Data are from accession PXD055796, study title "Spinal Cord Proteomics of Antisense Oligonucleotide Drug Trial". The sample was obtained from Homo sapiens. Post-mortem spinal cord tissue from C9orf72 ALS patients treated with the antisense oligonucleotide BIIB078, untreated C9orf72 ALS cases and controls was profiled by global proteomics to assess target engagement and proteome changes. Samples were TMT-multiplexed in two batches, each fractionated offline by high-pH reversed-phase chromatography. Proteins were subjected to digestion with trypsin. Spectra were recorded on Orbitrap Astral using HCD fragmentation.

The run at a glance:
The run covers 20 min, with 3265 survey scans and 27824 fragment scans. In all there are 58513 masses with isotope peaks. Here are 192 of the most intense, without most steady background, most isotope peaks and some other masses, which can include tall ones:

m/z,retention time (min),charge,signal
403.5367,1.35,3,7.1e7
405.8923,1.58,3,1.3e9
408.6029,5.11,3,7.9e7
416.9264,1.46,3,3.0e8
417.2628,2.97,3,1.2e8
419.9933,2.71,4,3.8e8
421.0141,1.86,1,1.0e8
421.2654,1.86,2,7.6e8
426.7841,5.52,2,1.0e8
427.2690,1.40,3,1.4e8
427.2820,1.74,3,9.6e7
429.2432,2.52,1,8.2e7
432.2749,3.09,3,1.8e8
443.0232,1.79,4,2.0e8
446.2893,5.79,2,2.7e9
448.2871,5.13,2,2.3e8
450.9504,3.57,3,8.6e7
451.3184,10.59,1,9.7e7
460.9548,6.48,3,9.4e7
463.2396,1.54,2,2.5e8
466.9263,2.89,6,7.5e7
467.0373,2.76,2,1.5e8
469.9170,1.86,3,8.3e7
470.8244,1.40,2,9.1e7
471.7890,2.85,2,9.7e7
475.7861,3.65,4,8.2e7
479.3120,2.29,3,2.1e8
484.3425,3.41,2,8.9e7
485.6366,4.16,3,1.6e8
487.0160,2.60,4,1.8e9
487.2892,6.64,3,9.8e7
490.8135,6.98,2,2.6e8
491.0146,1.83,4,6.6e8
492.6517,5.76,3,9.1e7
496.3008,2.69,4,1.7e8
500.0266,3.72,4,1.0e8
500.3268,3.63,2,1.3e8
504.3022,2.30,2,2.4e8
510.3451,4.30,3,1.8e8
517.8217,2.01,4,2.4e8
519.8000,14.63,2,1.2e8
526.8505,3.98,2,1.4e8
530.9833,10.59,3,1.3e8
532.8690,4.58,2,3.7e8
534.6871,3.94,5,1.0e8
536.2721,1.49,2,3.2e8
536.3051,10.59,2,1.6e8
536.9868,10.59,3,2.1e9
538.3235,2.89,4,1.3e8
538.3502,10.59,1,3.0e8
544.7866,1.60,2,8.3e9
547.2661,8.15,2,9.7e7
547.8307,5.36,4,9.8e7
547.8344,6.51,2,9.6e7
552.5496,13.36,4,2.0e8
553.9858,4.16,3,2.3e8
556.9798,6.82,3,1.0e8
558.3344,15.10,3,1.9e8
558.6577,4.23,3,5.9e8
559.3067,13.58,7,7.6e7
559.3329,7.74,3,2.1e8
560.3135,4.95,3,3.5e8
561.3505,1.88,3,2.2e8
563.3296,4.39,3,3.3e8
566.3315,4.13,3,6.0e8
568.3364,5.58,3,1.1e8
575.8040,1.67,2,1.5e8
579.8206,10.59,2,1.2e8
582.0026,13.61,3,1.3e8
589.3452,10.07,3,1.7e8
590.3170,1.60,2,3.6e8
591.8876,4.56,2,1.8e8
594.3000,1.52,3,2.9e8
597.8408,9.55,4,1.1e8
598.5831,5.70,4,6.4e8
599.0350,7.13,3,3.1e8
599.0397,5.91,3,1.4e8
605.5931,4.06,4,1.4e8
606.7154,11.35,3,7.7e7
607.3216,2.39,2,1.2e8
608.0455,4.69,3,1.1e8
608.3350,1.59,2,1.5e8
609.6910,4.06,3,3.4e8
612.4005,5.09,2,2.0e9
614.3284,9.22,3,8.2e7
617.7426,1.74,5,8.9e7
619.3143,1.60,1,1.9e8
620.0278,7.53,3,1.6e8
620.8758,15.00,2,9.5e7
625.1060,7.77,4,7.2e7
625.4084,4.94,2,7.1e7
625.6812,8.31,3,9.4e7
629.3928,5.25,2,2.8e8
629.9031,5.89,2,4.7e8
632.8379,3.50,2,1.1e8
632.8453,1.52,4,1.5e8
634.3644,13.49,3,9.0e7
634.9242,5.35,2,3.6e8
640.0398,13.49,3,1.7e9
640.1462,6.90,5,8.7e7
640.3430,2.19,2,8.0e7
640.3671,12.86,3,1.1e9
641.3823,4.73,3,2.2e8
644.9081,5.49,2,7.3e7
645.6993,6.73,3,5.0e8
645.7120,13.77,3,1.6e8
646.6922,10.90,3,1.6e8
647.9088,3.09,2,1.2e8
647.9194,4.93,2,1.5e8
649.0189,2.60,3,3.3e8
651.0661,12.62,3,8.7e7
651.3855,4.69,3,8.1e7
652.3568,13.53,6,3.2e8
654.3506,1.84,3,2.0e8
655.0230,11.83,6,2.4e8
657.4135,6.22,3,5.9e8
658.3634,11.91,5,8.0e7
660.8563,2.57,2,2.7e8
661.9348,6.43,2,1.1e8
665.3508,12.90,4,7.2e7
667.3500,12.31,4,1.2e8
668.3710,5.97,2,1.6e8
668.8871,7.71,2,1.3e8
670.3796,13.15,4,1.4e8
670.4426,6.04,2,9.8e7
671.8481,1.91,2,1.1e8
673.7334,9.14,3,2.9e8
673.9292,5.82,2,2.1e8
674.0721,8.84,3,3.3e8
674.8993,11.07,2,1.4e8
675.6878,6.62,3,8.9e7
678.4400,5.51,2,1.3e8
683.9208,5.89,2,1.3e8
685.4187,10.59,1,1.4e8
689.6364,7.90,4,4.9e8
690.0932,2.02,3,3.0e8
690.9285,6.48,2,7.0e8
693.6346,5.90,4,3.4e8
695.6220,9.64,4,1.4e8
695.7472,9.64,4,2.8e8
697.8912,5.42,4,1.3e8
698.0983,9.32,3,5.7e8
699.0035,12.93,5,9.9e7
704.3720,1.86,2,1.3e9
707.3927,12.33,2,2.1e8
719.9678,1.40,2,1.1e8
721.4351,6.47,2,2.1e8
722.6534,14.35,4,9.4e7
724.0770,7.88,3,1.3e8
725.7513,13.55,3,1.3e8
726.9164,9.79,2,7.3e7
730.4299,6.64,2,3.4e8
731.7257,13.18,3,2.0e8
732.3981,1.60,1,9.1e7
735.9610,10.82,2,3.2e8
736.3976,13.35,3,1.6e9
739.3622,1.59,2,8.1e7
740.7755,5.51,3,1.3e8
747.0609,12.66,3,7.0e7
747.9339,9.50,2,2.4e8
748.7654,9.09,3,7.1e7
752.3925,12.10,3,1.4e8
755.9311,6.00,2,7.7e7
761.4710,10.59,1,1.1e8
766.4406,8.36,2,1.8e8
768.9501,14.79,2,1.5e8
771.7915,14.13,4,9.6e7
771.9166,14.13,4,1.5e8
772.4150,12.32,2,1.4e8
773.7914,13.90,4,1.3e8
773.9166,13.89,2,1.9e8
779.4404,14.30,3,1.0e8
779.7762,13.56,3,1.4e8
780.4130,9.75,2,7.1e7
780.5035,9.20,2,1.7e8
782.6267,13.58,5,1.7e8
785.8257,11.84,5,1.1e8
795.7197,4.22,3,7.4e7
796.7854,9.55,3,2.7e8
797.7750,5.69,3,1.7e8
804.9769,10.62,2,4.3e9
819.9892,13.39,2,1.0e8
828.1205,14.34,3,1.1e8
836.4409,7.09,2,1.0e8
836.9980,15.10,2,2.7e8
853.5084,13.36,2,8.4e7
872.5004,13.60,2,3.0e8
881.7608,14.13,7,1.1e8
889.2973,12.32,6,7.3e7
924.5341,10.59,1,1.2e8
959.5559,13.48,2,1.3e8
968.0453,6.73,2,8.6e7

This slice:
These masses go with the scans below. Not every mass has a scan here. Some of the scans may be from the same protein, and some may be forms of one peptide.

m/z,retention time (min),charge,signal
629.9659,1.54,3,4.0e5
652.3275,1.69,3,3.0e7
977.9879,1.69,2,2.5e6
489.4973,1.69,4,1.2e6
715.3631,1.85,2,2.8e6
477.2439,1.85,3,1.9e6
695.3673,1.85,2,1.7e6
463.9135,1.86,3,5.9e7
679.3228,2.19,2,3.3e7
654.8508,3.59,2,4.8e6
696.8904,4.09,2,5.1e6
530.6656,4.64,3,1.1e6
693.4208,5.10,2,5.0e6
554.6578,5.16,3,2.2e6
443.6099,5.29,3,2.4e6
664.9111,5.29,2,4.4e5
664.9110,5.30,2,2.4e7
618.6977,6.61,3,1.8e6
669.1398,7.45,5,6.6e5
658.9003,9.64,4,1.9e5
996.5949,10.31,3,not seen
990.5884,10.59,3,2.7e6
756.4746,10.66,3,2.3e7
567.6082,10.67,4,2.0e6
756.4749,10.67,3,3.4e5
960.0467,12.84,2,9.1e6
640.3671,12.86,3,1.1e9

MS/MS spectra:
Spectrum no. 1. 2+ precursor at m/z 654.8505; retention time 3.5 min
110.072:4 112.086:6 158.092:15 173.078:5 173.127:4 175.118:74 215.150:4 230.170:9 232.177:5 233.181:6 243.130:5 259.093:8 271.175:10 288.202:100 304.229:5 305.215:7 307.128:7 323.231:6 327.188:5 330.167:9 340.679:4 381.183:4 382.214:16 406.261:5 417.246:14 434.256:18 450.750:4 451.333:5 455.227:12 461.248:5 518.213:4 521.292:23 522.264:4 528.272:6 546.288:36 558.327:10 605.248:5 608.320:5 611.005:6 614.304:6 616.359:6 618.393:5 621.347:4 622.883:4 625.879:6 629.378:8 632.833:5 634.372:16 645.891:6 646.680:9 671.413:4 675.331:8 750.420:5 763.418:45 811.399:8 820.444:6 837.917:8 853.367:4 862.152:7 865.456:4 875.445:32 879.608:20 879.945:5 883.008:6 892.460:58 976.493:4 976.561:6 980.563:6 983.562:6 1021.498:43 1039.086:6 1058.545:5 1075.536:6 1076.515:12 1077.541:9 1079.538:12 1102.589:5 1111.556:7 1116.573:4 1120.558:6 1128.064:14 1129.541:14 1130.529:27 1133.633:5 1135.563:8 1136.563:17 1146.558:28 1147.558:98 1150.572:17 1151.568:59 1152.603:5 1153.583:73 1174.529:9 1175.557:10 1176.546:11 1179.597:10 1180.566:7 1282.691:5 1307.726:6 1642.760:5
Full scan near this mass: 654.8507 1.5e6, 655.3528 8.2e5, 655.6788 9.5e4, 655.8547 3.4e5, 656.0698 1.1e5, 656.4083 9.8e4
Top candidate: [TMTpro]-ESLEEEIR (99%)
Fragment annotation: 288.202 is y2, 175.118 is y1, 892.460 is b5, 763.418 is b4, 1021.498 is b6, 546.288 is y4, 875.445 is y7, 521.292 is b2, 434.256 is b1, 634.372 is b3, 158.092 is y1-NH3, 417.246 is y3, 271.175 is y2-NH3, 330.167 is internal SLE, 675.331 is y5, 305.215 is cleaved tag, 112.086 is R-NH3 immonium, 616.359 is b3-H2O, 528.272 is y4-H2O, 406.261 is a1, 1116.573 is b7-H2O

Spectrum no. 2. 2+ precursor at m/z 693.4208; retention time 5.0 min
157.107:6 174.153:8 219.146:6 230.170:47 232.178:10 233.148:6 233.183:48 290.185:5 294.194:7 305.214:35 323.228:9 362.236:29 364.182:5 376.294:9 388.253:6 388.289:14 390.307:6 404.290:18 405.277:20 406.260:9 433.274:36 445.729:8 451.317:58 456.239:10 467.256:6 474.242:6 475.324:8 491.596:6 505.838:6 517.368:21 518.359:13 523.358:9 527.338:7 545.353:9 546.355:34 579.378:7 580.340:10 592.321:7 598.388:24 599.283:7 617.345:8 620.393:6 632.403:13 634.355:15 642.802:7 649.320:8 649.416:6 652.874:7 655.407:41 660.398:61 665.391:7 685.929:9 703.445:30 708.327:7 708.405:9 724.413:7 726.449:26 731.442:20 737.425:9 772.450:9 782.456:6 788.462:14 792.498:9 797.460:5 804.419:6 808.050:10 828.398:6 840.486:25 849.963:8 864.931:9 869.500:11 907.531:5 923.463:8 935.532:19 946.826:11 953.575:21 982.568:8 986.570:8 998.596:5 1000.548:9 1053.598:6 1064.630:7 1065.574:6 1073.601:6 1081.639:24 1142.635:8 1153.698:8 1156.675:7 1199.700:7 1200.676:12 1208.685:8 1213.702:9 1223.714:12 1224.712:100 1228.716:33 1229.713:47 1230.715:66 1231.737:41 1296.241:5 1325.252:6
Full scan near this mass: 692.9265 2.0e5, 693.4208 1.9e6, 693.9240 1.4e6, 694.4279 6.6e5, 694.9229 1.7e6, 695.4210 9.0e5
Top candidate: [TMTpro]-GALNAGFK[TMTpro] (99%)
Fragment annotation: 660.398 is b4, 451.317 is y1, 655.407 is y3, 433.274 is b2, 305.214 is cleaved tag, 546.355 is b3, 703.445 is a5, 362.236 is b1, 726.449 is y4, 840.486 is y5, 598.388 is y2, 953.575 is y6, 731.442 is b5, 405.277 is a2, 935.532 is b7, 788.462 is b6, 518.359 is a3, 632.403 is a4, 907.531 is a7

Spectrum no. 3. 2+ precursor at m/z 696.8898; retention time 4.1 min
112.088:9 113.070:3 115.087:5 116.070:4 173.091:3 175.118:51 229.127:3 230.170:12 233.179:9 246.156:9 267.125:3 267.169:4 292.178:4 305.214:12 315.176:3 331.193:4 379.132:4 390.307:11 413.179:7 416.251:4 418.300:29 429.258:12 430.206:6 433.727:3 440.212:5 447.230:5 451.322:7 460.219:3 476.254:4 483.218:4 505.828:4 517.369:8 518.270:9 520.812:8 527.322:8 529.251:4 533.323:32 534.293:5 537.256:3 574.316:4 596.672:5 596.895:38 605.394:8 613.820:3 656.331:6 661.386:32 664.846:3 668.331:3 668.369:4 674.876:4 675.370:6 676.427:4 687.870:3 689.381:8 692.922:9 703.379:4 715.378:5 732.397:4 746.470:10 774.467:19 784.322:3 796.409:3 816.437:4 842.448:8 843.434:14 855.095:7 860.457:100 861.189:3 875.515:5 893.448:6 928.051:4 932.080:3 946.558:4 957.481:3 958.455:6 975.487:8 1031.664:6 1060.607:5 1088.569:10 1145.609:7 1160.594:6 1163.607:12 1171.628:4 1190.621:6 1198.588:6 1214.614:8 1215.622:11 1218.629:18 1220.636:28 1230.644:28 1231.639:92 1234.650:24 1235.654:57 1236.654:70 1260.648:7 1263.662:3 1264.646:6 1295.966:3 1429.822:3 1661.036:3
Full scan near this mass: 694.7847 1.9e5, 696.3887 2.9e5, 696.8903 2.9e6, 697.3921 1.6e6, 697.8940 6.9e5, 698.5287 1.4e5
Top candidate: [TMTpro]-LDQLTANSAR (99%)
Fragment annotation: 860.457 is y8, 175.118 is y1, 533.323 is b2, 661.386 is b3, 418.300 is b1, 774.467 is b4, 843.434 is y8-NH3, 305.214 is cleaved tag, 390.307 is a1, 746.470 is a4, 518.270 is y5, 112.088 is R-NH3 immonium, 246.156 is y2, 975.487 is y9, 842.448 is y8-H2O, 430.206 is y4-NH3, 958.455 is y9-NH3, 1060.607 is b7, 447.230 is y4, 875.515 is b5, 715.378 is y7-NH3, 732.397 is y7, 946.558 is b6, 315.176 is y3-H2O, 957.481 is y9-H2O, 229.127 is y2-NH3

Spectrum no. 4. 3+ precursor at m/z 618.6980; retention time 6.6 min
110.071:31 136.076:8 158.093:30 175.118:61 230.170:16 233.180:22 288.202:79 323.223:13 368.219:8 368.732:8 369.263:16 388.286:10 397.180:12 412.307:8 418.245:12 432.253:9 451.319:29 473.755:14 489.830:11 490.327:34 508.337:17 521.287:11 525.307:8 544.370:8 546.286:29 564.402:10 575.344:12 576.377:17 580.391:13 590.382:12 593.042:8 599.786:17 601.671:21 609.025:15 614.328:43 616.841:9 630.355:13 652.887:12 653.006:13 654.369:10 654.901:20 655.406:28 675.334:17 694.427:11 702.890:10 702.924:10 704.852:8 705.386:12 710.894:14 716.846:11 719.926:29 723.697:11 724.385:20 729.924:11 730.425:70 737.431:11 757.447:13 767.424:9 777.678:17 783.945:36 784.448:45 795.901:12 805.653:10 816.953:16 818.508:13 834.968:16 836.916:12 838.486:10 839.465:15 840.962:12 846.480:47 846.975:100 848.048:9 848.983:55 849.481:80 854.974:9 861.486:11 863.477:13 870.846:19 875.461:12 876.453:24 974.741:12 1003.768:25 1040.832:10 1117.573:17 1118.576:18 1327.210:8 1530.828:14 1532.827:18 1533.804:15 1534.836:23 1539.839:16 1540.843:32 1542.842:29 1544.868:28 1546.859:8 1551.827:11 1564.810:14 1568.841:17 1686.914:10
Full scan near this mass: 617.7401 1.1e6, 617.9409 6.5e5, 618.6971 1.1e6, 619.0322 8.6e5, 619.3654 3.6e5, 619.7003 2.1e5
Compared with scan 1, this peptide measures about 545.39 Da heavier. Shared peaks include that scan's y1, y2, y4 and y5.
Top candidate: [TMTpro]-K[TMTpro]IESLEEEIR (99%)
Fragment annotation: 288.202 is y2, 175.118 is y1, 784.448 is b8²⁺ iso1, 783.945 is b8²⁺, 490.327 is b3²⁺, 158.093 is y1-NH3, 546.286 is y4, 655.406 is b6²⁺ iso1, 654.901 is b6²⁺, 1118.576 is y9 iso1, 1117.573 is y9, 675.334 is y5, 369.263 is b1²⁺, 590.382 is b5²⁺

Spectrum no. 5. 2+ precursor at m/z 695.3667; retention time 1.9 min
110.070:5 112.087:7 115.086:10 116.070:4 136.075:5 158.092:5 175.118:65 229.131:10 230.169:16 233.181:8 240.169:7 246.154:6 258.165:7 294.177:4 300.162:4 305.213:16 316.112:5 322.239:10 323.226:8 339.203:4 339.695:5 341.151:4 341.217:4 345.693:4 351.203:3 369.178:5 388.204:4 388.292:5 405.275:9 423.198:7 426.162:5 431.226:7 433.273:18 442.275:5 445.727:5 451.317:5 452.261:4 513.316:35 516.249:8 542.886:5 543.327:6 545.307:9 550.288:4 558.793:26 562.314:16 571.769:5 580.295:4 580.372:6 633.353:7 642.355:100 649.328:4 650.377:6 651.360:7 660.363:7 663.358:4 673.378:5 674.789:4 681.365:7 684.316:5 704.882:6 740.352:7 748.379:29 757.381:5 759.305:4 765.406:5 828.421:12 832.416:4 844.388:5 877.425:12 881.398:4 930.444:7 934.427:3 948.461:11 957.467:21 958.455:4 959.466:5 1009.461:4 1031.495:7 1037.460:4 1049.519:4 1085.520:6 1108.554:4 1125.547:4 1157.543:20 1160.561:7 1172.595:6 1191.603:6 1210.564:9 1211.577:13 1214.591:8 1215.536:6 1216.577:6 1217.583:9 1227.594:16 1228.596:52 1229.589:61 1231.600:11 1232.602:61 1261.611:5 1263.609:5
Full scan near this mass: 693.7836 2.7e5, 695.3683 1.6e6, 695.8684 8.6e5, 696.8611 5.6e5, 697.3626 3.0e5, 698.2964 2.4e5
Top candidate: [TMTpro]-QEADEAT[Dehydrated]LAR (90%)
Fragment annotation: 642.355 is y6, 175.118 is y1, 513.316 is y5, 748.379 is b4, 957.467 is y9, 433.273 is b1, 562.314 is b2, 305.213 is cleaved tag, 828.421 is y8, 877.425 is b5, 948.461 is b6, 229.131 is y2-NH3, 405.275 is a1, 930.444 is b6-H2O, 112.087 is R-NH3 immonium, 740.352 is y7-NH3, 1031.495 is b7, 633.353 is b3, 246.154 is y2, 158.092 is y1-NH3, 442.275 is y4, 757.381 is y7, 316.112 is internal EAD, 339.203 is internal AT[Dehydrated]LA

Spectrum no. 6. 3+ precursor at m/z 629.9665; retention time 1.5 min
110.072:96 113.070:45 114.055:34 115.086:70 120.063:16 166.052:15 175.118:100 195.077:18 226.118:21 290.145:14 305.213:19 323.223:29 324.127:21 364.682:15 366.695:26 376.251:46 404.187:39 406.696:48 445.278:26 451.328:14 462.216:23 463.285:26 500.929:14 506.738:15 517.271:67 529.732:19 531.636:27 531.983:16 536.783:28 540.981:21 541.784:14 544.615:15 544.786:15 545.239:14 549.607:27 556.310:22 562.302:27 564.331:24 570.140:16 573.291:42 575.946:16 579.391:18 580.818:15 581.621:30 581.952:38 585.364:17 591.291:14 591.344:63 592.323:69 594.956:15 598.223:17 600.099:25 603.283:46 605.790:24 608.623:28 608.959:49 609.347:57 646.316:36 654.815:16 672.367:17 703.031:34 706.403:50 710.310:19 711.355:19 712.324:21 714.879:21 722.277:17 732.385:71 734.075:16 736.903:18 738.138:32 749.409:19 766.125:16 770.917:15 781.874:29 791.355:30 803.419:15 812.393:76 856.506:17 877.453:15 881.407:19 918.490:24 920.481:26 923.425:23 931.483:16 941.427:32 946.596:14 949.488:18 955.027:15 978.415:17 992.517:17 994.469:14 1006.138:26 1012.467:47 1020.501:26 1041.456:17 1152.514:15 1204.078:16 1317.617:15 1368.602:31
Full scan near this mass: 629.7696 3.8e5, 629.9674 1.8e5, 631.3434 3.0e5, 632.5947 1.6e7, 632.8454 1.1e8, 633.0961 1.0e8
Top candidate: [TMTpro]-ASERAEM[Oxidation]M[Oxidation]ELNDR (99%)
Fragment annotation: 175.118 is y1, 592.323 is b3, 517.271 is y4, 376.251 is b1, 404.187 is y3, 646.316 is y5, 791.355 is b11-NH3²⁺, 463.285 is b2, 564.331 is a3, 305.213 is cleaved tag, 931.483 is b6-NH3, 290.145 is y2

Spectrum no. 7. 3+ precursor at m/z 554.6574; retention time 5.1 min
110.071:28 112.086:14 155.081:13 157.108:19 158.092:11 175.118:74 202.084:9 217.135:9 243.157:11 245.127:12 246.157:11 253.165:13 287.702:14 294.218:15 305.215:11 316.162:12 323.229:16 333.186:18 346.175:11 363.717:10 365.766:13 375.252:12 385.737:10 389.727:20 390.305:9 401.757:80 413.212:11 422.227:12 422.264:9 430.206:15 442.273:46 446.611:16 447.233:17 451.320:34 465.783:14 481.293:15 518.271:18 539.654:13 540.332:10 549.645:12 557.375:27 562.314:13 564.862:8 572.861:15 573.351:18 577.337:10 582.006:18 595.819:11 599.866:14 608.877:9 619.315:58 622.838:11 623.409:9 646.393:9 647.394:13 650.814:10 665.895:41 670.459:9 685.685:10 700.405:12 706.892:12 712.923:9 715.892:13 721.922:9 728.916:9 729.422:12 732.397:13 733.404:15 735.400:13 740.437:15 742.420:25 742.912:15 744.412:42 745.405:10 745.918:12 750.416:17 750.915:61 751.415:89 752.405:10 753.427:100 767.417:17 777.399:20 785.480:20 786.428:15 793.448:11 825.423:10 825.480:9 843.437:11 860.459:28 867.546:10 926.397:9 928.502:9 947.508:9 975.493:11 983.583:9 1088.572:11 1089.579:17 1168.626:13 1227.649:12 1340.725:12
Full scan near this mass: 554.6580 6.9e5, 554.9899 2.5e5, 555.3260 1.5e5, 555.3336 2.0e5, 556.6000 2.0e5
Compared with scan 3, the neutral mass is about 269.19 Da heavier. Recurring here: that scan's y1, y2, y4, y5, y7, y8 and y9.
Top candidate: [TMTpro]-LRLDQLTANSAR (99%)
Fragment annotation: 401.757 is b4²⁺, 175.118 is y1, 619.315 is y6, 860.459 is y8, 557.375 is b2-NH3, 785.480 is b4-NH3, 157.108 is y1-H2O, 333.186 is y3, 518.271 is y5, 447.233 is y4, 572.861 is b7²⁺, 430.206 is y4-NH3, 112.086 is R-NH3 immonium, 465.783 is b5²⁺, 599.866 is b8-NH3²⁺, 287.702 is b2²⁺, 732.397 is y7, 700.405 is b10-NH3²⁺, 316.162 is y3-NH3, 1227.649 is y11-NH3, 422.227 is y8-NH3²⁺, 305.215 is cleaved tag, 158.092 is y1-NH3, 622.838 is y11²⁺, 843.437 is y8-NH3, 246.157 is y2, 975.493 is y9, 1088.572 is y10, 390.305 is a1, 670.459 is b3-NH3

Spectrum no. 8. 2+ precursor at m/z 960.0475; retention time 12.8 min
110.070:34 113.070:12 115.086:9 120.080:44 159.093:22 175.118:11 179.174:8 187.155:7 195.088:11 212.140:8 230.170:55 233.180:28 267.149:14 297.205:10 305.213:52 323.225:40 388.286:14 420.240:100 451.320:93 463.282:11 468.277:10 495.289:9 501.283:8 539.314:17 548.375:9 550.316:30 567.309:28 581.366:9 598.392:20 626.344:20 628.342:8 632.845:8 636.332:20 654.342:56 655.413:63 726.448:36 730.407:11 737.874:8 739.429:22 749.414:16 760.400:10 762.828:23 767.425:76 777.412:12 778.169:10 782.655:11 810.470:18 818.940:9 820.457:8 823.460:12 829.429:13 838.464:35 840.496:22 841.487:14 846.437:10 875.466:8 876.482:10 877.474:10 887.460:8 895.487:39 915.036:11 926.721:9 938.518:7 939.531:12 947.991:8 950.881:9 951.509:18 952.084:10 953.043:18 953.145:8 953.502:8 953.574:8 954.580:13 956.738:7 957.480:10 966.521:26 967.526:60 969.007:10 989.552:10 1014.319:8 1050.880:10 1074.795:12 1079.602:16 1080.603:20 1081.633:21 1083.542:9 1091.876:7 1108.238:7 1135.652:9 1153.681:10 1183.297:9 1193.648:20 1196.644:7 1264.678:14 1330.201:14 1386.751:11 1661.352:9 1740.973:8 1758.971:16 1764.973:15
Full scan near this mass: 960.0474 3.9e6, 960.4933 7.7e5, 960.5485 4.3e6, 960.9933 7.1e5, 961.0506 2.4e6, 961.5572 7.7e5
Relative to scan 2, this peptide measures about 533.25 Da heavier. The peaks in common include scan 2's y1, y2, y3, y4, y5 and y6. Moved by the same mass: that scan's b1 to 895.487 (b6 here), b2 to 966.521 (b7 here), b3 to 1079.602 (b8 here), b4 to 1193.648 (b9 here), b5 to 1264.678 (b10 here).
Top candidate: [TMTpro]-DFSLAGALNAGFK[TMTpro] (99%)
Fragment annotation: 420.240 is b1, 451.320 is y1, 767.425 is b4, 655.413 is y3, 654.342 is b3, 305.213 is cleaved tag, 120.080 is F immonium, 895.487 is b6, 726.448 is y4, 838.464 is b5, 567.309 is b2, 966.521 is b7, 739.429 is a4, 840.496 is y5, 1081.633 is y8, 1080.603 is b8 iso1, 1193.648 is b9, 598.392 is y2, 636.332 is b3-H2O, 626.344 is a3, 810.470 is a5, 539.314 is a2, 749.414 is b4-H2O, 1079.602 is b8, 1264.678 is b10, 823.460 is y5-NH3, 877.474 is b6-H2O, 1135.652 is y9-NH3, 581.366 is y2-NH3, 820.457 is b5-H2O, 953.574 is y6

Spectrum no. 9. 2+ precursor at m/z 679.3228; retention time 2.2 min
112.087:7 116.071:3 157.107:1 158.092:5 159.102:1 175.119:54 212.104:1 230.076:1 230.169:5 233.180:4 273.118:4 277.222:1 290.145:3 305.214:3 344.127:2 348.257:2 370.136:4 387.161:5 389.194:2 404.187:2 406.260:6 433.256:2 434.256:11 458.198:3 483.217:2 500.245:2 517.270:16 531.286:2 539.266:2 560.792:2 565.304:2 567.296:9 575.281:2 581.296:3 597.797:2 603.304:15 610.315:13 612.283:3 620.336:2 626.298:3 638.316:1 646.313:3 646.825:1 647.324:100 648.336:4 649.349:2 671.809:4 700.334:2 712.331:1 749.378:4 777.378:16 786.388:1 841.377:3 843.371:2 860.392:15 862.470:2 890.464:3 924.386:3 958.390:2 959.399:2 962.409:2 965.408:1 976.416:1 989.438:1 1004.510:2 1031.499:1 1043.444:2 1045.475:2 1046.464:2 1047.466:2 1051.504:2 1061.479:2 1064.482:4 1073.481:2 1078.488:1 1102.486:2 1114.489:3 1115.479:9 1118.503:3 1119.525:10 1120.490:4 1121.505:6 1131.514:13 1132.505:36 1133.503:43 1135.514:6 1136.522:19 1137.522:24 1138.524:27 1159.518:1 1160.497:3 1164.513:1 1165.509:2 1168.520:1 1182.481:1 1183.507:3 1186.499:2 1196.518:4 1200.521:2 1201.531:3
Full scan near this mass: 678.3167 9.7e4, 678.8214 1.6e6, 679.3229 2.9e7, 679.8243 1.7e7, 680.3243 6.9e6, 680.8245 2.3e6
Compared with scan 6, this peptide measures about 530.25 Da lighter. Shared peaks include that scan's y1, y2, y3, y4 and y5.
Top candidate: [TMTpro]-EMM[Oxidation]ELNDR (50%) or [TMTpro]-EM[Oxidation]MELNDR (50%)
Fragment annotation (first sequence): 647.324 is parent-CH4SO²⁺, 175.119 is y1, 777.378 is b4-CH4SO, 517.270 is y4, 860.392 is y7-CH4SO, 434.256 is b1, 1119.525 is b7-CH4SO, 112.087 is R-NH3 immonium, 406.260 is a1, 387.161 is y3-NH3, 158.092 is y1-NH3, 273.118 is y2-NH3, 648.336 is b3-CH4SO, 890.464 is b5-CH4SO, 305.214 is cleaved tag, 841.377 is b4, 646.313 is y5, 290.145 is y2, 924.386 is y7, 1165.509 is b7-H2O, 500.245 is y4-NH3, 404.187 is y3, 565.304 is b2, 157.107 is y1-H2O, 712.331 is b3

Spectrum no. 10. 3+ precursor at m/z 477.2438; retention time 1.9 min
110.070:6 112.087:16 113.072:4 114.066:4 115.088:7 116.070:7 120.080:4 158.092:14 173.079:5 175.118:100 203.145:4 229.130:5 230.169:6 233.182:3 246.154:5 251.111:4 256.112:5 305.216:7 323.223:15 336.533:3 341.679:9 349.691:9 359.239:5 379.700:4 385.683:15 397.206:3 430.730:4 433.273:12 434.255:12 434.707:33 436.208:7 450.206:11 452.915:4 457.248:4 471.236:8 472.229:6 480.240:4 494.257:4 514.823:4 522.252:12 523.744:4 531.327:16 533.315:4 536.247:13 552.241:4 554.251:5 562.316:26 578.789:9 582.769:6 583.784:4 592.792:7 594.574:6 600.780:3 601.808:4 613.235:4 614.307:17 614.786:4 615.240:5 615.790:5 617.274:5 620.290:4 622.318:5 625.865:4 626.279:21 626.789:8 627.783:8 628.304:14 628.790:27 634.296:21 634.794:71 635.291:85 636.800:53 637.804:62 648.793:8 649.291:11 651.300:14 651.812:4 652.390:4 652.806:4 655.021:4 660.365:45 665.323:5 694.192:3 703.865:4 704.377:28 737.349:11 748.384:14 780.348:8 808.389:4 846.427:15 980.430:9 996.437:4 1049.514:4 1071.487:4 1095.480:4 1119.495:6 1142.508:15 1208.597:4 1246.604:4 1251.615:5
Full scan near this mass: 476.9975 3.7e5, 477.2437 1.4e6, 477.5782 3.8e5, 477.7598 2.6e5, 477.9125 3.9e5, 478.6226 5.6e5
Compared with scan 5, the neutral mass is about 39.99 Da heavier. Recurring here: that scan's b1, b2, y1 and y2. Moved by the same mass: scan 5's b7 to 1071.487.
Top candidate: [TMTpro]-QEADEATLAR plus a sodium ion in place of a proton (+21.982 Da), site not determined (90%)
Fragment annotation: 175.118 is y1, 660.365 is y6, 434.707 is y8²⁺, 562.316 is b2, 531.327 is y5, 112.087 is R-NH3 immonium, 158.092 is y1-NH3, 433.273 is b1, 980.430 is y9-NH3, 471.236 is parent-H2O³⁺, 780.348 is y7-NH3, 305.216 is cleaved tag, 359.239 is y3, 246.154 is y2, 229.130 is y2-NH3, 1071.487 is b7

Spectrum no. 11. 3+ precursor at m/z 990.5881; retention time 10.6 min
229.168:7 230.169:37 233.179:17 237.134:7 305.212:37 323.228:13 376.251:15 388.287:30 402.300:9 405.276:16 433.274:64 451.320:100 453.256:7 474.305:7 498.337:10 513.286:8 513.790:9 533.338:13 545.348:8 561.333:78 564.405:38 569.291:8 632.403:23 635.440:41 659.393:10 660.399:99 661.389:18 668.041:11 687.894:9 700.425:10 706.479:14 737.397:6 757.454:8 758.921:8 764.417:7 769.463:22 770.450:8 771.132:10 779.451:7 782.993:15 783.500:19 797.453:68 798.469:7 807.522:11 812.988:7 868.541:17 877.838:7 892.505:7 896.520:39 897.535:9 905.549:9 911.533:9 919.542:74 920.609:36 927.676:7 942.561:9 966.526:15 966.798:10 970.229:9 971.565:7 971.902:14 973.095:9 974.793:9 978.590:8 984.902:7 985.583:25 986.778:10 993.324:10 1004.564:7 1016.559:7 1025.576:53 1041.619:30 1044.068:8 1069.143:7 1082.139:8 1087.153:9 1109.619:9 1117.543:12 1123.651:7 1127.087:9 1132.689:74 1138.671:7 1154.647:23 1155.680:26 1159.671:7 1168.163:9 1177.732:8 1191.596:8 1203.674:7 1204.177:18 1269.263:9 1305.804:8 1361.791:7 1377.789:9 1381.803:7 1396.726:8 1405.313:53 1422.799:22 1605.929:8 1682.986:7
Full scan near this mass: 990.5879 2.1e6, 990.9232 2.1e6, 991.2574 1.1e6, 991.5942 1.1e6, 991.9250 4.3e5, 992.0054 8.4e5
Top candidate: [TMTpro]-QQVHVELD[Dehydrated]VAK[TMTpro]PDLTAALK[TMTpro] (85%) or something else (15%)
Fragment annotation: 451.320 is y1, 660.399 is b3, 561.333 is b2, 919.542 is b11²⁺, 1132.689 is y8, 797.453 is b4, 433.274 is b1, 1025.576 is b6, 635.440 is y3, 896.520 is b5, 564.405 is y2, 305.212 is cleaved tag, 920.609 is y6, 1155.680 is y16²⁺, 632.403 is a3, 769.463 is a4, 783.500 is y9²⁺ iso1, 1204.177 is b17²⁺ iso1, 405.276 is a1, 782.993 is y9²⁺, 706.479 is y4, 533.338 is a2, 807.522 is y5, 1087.153 is y15²⁺, 1168.163 is b16²⁺, 1269.263 is y18²⁺, 513.790 is b6²⁺ iso1, 973.095 is y13²⁺, 513.286 is b6²⁺, 1082.139 is b14²⁺, 569.291 is internal PDLTAA, 1159.671 is b16-NH3²⁺, 1123.651 is b15-H2O²⁺, 779.451 is b4-H2O, 237.134 is internal VH, 1016.559 is b13-H2O²⁺, 984.902 is parent-NH3³⁺, 1138.671 is b7, 1203.674 is b17²⁺

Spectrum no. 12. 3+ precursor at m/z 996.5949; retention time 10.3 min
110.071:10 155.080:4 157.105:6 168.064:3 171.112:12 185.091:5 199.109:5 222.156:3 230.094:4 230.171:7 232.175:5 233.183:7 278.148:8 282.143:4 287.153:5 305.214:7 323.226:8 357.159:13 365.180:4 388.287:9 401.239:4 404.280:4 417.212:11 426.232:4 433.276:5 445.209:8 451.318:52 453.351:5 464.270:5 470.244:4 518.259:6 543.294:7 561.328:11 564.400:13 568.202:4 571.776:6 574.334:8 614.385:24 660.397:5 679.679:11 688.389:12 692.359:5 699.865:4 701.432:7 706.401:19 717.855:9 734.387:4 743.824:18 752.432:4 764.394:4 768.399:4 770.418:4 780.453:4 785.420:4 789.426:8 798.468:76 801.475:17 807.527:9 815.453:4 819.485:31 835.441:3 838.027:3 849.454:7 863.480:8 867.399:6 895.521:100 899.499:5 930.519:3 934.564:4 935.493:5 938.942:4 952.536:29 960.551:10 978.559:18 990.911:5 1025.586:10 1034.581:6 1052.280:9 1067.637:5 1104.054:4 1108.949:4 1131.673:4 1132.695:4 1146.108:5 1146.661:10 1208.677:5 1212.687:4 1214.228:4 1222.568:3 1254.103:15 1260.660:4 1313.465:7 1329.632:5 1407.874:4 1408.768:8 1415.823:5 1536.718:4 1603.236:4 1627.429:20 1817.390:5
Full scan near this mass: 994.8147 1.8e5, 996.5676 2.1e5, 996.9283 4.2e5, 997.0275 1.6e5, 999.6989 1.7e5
Relative to scan 11, the neutral mass is about 18.02 Da heavier. The peaks in common include scan 11's b1, b2, b3, b6, y1, y2, y5 and y8. Shifted by that mass, divided by the ion's charge: scan 11's b17²⁺ to 1212.687.
Top candidate: [TMTpro]-QQVHVELDVAK[TMTpro]PDLTAALK[TMTpro] (90%)
Fragment annotation: 451.318 is y1, 564.400 is y2, 561.328 is b2, 110.071 is H immonium, 1025.586 is b6, 807.527 is y5, 305.214 is cleaved tag, 1034.581 is b13²⁺, 433.276 is b1, 660.397 is b3, 990.911 is parent-NH3³⁺, 1212.687 is b17²⁺, 1214.228 is y17²⁺, 1132.695 is y8

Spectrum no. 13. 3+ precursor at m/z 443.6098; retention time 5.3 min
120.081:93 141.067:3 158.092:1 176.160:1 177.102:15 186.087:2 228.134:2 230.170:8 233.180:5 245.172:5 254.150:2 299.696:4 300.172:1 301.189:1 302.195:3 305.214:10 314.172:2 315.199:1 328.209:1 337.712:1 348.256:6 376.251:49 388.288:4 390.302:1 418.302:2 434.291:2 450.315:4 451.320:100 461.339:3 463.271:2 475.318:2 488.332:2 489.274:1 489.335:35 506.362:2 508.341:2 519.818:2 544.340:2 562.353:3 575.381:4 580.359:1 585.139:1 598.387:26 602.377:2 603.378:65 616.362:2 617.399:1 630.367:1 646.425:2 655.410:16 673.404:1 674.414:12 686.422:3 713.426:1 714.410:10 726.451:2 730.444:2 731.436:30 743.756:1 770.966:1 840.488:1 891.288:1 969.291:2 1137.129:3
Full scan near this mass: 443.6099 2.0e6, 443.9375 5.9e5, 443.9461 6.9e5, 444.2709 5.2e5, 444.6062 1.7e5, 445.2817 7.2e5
Compared with scan 2, the neutral mass is about 57.02 Da lighter. The peaks in common include that scan's y1, y2, y3, y4 and y5. Moved by the same mass: that scan's b2 to 376.251 (b1 here), b3 to 489.335 (b2 here), b4 to 603.378 (b3 here), b5 to 674.414 (b4 here), b6 to 731.436 (b5 here).
Top candidate: [TMTpro]-ALNAGFK[TMTpro] (99%)
Fragment annotation: 451.320 is y1, 120.081 is F immonium, 603.378 is b3, 376.251 is b1, 489.335 is b2, 731.436 is b5, 598.387 is y2, 655.410 is y3, 674.414 is b4, 714.410 is b5-NH3, 305.214 is cleaved tag, 348.256 is a1, 575.381 is a3, 299.696 is y2²⁺, 461.339 is a2, 186.087 is internal NA, 726.451 is y4, 228.134 is internal LN, 434.291 is y1-NH3, 158.092 is internal NA-CO, 328.209 is y3²⁺, 840.488 is y5, 713.426 is b5-H2O

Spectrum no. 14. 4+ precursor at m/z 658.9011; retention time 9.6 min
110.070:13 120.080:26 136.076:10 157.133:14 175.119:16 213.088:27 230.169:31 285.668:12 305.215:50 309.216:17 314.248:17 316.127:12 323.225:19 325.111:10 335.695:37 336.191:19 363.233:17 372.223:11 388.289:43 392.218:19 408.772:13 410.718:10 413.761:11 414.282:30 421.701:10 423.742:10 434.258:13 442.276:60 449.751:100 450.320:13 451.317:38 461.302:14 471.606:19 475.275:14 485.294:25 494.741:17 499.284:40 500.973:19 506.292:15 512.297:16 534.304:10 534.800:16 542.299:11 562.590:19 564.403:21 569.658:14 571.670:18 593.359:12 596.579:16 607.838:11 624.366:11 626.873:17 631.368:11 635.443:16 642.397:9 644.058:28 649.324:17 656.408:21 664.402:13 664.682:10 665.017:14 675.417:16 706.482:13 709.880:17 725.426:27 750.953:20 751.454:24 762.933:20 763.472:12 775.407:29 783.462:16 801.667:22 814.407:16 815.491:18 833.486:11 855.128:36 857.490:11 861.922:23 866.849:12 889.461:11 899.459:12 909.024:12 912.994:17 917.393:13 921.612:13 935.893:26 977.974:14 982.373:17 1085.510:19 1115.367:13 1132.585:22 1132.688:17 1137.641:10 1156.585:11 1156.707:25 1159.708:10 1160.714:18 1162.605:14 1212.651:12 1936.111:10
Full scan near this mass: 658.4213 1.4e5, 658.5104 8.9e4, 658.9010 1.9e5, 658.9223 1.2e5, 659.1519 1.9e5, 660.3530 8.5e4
Compared with scan 12, this peptide measures about 355.19 Da lighter. Shared peaks include that scan's y1, y2 and y8.
Top candidate: [TMTpro]-HVELDVAK[TMTpro]PDLTAALK[TMTpro] (99%)
Fragment annotation: 449.751 is b5²⁺, 442.276 is b1, 305.215 is cleaved tag, 499.284 is b6²⁺, 451.317 is y1, 335.695 is b3²⁺, 414.282 is a1, 751.454 is b8²⁺ iso1, 564.403 is y2, 750.953 is b8²⁺, 500.973 is b8³⁺, 571.670 is b10³⁺, 1132.688 is y8, 534.800 is b7²⁺, 635.443 is y3, 783.462 is b4, 110.070 is H immonium, 706.482 is y4, 642.397 is a3

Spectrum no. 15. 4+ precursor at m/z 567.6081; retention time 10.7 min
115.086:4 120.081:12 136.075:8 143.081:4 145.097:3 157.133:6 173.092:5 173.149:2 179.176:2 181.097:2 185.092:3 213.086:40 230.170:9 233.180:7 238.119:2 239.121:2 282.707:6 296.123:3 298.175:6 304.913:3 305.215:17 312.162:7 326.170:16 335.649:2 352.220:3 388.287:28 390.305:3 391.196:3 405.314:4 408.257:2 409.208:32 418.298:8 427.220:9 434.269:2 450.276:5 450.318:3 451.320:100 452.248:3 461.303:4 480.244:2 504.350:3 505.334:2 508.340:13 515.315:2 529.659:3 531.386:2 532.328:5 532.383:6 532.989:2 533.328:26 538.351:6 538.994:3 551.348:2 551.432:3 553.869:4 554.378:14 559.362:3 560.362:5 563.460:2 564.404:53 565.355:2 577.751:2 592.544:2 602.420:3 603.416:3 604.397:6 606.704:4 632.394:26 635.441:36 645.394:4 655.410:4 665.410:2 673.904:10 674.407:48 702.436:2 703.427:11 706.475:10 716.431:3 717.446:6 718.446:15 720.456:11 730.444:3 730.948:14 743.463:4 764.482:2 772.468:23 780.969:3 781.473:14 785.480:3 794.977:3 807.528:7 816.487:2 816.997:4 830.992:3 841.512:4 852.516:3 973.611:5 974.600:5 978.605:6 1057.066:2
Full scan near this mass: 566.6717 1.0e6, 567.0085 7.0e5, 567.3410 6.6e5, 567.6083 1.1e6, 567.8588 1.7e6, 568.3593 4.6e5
Compared with scan 14, the neutral mass is about 365.17 Da lighter. The peaks in common include scan 14's y1, y2, y3 and y4. Shifted by that mass: that scan's b4 to 418.298 (b1 here).
Top candidate: [TMTpro]-LDVAK[TMTpro]PDLTAALK[TMTpro] (99%)
Fragment annotation: 451.320 is y1, 564.404 is y2, 674.407 is b7²⁺, 213.086 is internal PD, 635.441 is y3, 533.328 is b2, 632.394 is b3, 772.468 is b9-H2O²⁺, 305.215 is cleaved tag, 326.170 is internal PDL, 718.446 is internal DVAK[TMTpro], 730.948 is b8²⁺, 781.473 is b9²⁺, 703.427 is b4, 706.475 is y4, 427.220 is internal PDLT, 418.298 is b1, 807.528 is y5, 282.707 is y2²⁺, 604.397 is a3, 173.092 is internal TA, 143.081 is internal AA, 816.997 is b10²⁺, 115.086 is internal AA-CO, 504.350 is internal AK[TMTpro], 852.516 is b11²⁺, 185.092 is internal PD-CO, 559.362 is b5-H2O²⁺, 603.416 is internal VAK[TMTpro], 716.431 is internal AK[TMTpro]PD, 390.305 is a1, 145.097 is internal TA-CO, 665.410 is b7-H2O²⁺, 505.334 is a2, 515.315 is b2-H2O

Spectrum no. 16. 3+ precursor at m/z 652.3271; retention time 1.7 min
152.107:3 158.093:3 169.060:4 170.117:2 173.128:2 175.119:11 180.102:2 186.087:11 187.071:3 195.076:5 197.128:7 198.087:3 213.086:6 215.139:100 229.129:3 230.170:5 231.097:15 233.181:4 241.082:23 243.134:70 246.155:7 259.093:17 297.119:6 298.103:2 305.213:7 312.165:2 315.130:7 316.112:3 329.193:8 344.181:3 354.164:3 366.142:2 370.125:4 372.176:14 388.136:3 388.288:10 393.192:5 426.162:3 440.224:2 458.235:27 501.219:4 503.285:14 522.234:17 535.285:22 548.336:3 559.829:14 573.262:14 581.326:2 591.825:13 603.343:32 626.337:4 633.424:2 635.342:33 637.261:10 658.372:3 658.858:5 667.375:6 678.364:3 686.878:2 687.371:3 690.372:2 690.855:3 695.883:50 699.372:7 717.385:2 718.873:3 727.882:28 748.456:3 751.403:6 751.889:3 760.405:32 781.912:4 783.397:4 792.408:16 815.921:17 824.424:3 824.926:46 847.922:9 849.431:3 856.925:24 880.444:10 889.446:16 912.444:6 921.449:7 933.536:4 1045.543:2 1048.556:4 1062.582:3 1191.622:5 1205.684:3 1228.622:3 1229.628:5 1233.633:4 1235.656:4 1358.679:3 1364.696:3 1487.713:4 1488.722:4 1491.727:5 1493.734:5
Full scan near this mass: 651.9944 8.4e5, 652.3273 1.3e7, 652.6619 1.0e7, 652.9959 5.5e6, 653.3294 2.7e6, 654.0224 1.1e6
Top candidate: LEEEGQSLK[TMTpro]DEM[Oxidation]AR (99%)
Fragment annotation: 215.139 is a2, 243.134 is b2, 695.883 is y10-CH4SO²⁺, 824.926 is y12-CH4SO²⁺, 635.342 is y8²⁺, 760.405 is y11-CH4SO²⁺, 603.343 is y8-CH4SO²⁺, 727.882 is y10²⁺, 458.235 is y4-CH4SO, 856.925 is y12²⁺, 241.082 is internal EE-H2O, 535.285 is y6²⁺, 259.093 is internal EE, 522.234 is y4, 792.408 is y11²⁺, 889.446 is y13-CH4SO²⁺, 231.097 is internal EE-CO, 559.829 is y7-CH4SO²⁺, 573.262 is y5-CH4SO, 372.176 is b3, 503.285 is y6-CH4SO²⁺, 591.825 is y7²⁺, 186.087 is internal GQ, 175.119 is y1, 637.261 is y5, 847.922 is y12-H2O²⁺, 329.193 is y3-CH4SO, 921.449 is y13²⁺, 699.372 is y9²⁺, 315.130 is internal EGQ, 305.213 is cleaved tag, 246.155 is y2, 912.444 is y13-H2O²⁺, 297.119 is internal EGQ-H2O, 667.375 is y9-CH4SO²⁺, 393.192 is y3, 783.397 is y11-H2O²⁺, 626.337 is y8-H2O²⁺, 169.060 is internal EG-H2O, 501.219 is b4, 370.125 is internal EEE-H2O, 316.112 is internal EEG, 718.873 is y10-H2O²⁺, 354.164 is b3-H2O, 344.181 is a3, 748.456 is internal SLK[TMTpro]D, 388.136 is internal EEE, 548.336 is internal K[TMTpro]D, 187.071 is internal EG, 690.855 is y9-NH3²⁺, 158.093 is y1-NH3, 229.129 is y2-NH3, 1205.684 is y8-CH4SO, 633.424 is internal SLK[TMTpro], 298.103 is internal EEG-H2O, 690.372 is y9-H2O²⁺

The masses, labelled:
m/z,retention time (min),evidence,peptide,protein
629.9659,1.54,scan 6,[TMTpro]-ASERAEM[Oxidation]M[Oxidation]ELNDR,GFAP
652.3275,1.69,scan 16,LEEEGQSLK[TMTpro]DEM[Oxidation]AR,GFAP
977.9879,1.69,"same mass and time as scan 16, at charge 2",LEEEGQSLK[TMTpro]DEM[Oxidation]AR,GFAP
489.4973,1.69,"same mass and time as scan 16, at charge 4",LEEEGQSLK[TMTpro]DEM[Oxidation]AR,GFAP
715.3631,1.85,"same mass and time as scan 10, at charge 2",[TMTpro]-QEADEATLAR with a sodium ion in place of a proton (+21.982 Da); the site is not settled,GFAP
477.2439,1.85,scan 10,"[TMTpro]-QEADEATLAR and a sodium ion in place of a proton (+21.982 Da), position not fixed by the fragments",GFAP
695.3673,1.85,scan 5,[TMTpro]-QEADEAT[Dehydrated]LAR,GFAP
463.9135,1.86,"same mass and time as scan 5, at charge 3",[TMTpro]-QEADEAT[Dehydrated]LAR,GFAP
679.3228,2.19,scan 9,[TMTpro]-EMM[Oxidation]ELNDR (site uncertain),GFAP
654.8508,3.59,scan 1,[TMTpro]-ESLEEEIR,GFAP (or a close relative)
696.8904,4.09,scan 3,[TMTpro]-LDQLTANSAR,GFAP
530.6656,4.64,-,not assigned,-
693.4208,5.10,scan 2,[TMTpro]-GALNAGFK[TMTpro],GFAP
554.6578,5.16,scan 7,[TMTpro]-LRLDQLTANSAR,GFAP
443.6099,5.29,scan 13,[TMTpro]-ALNAGFK[TMTpro],GFAP
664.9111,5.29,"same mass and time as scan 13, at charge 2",[TMTpro]-ALNAGFK[TMTpro],GFAP
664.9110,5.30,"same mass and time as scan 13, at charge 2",[TMTpro]-ALNAGFK[TMTpro],GFAP
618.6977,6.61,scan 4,[TMTpro]-K[TMTpro]IESLEEEIR,GFAP
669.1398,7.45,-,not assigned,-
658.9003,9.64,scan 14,[TMTpro]-HVELDVAK[TMTpro]PDLTAALK[TMTpro],GFAP
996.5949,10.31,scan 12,[TMTpro]-QQVHVELDVAK[TMTpro]PDLTAALK[TMTpro],GFAP
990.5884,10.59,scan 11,[TMTpro]-QQVHVELD[Dehydrated]VAK[TMTpro]PDLTAALK[TMTpro],GFAP
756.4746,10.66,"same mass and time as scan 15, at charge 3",[TMTpro]-LDVAK[TMTpro]PDLTAALK[TMTpro],GFAP
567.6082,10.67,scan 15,[TMTpro]-LDVAK[TMTpro]PDLTAALK[TMTpro],GFAP
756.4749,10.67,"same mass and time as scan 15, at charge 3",[TMTpro]-LDVAK[TMTpro]PDLTAALK[TMTpro],GFAP
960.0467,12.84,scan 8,[TMTpro]-DFSLAGALNAGFK[TMTpro],GFAP
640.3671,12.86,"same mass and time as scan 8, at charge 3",[TMTpro]-DFSLAGALNAGFK[TMTpro],GFAP

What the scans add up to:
- Scans 1, 2, 3, 4, 5, 6, 7, 8, 9, 10, 11, 12, 13, 14, 15 and 16: 14 peptides of Glial fibrillary acidic protein (GFAP, P14136). These scans cover residues 51-63, 67-79, 125-136, 174-183, 189-198, 218-236 and 331-344 of its 432 residues. 1 of the peptides could also come from a close relative.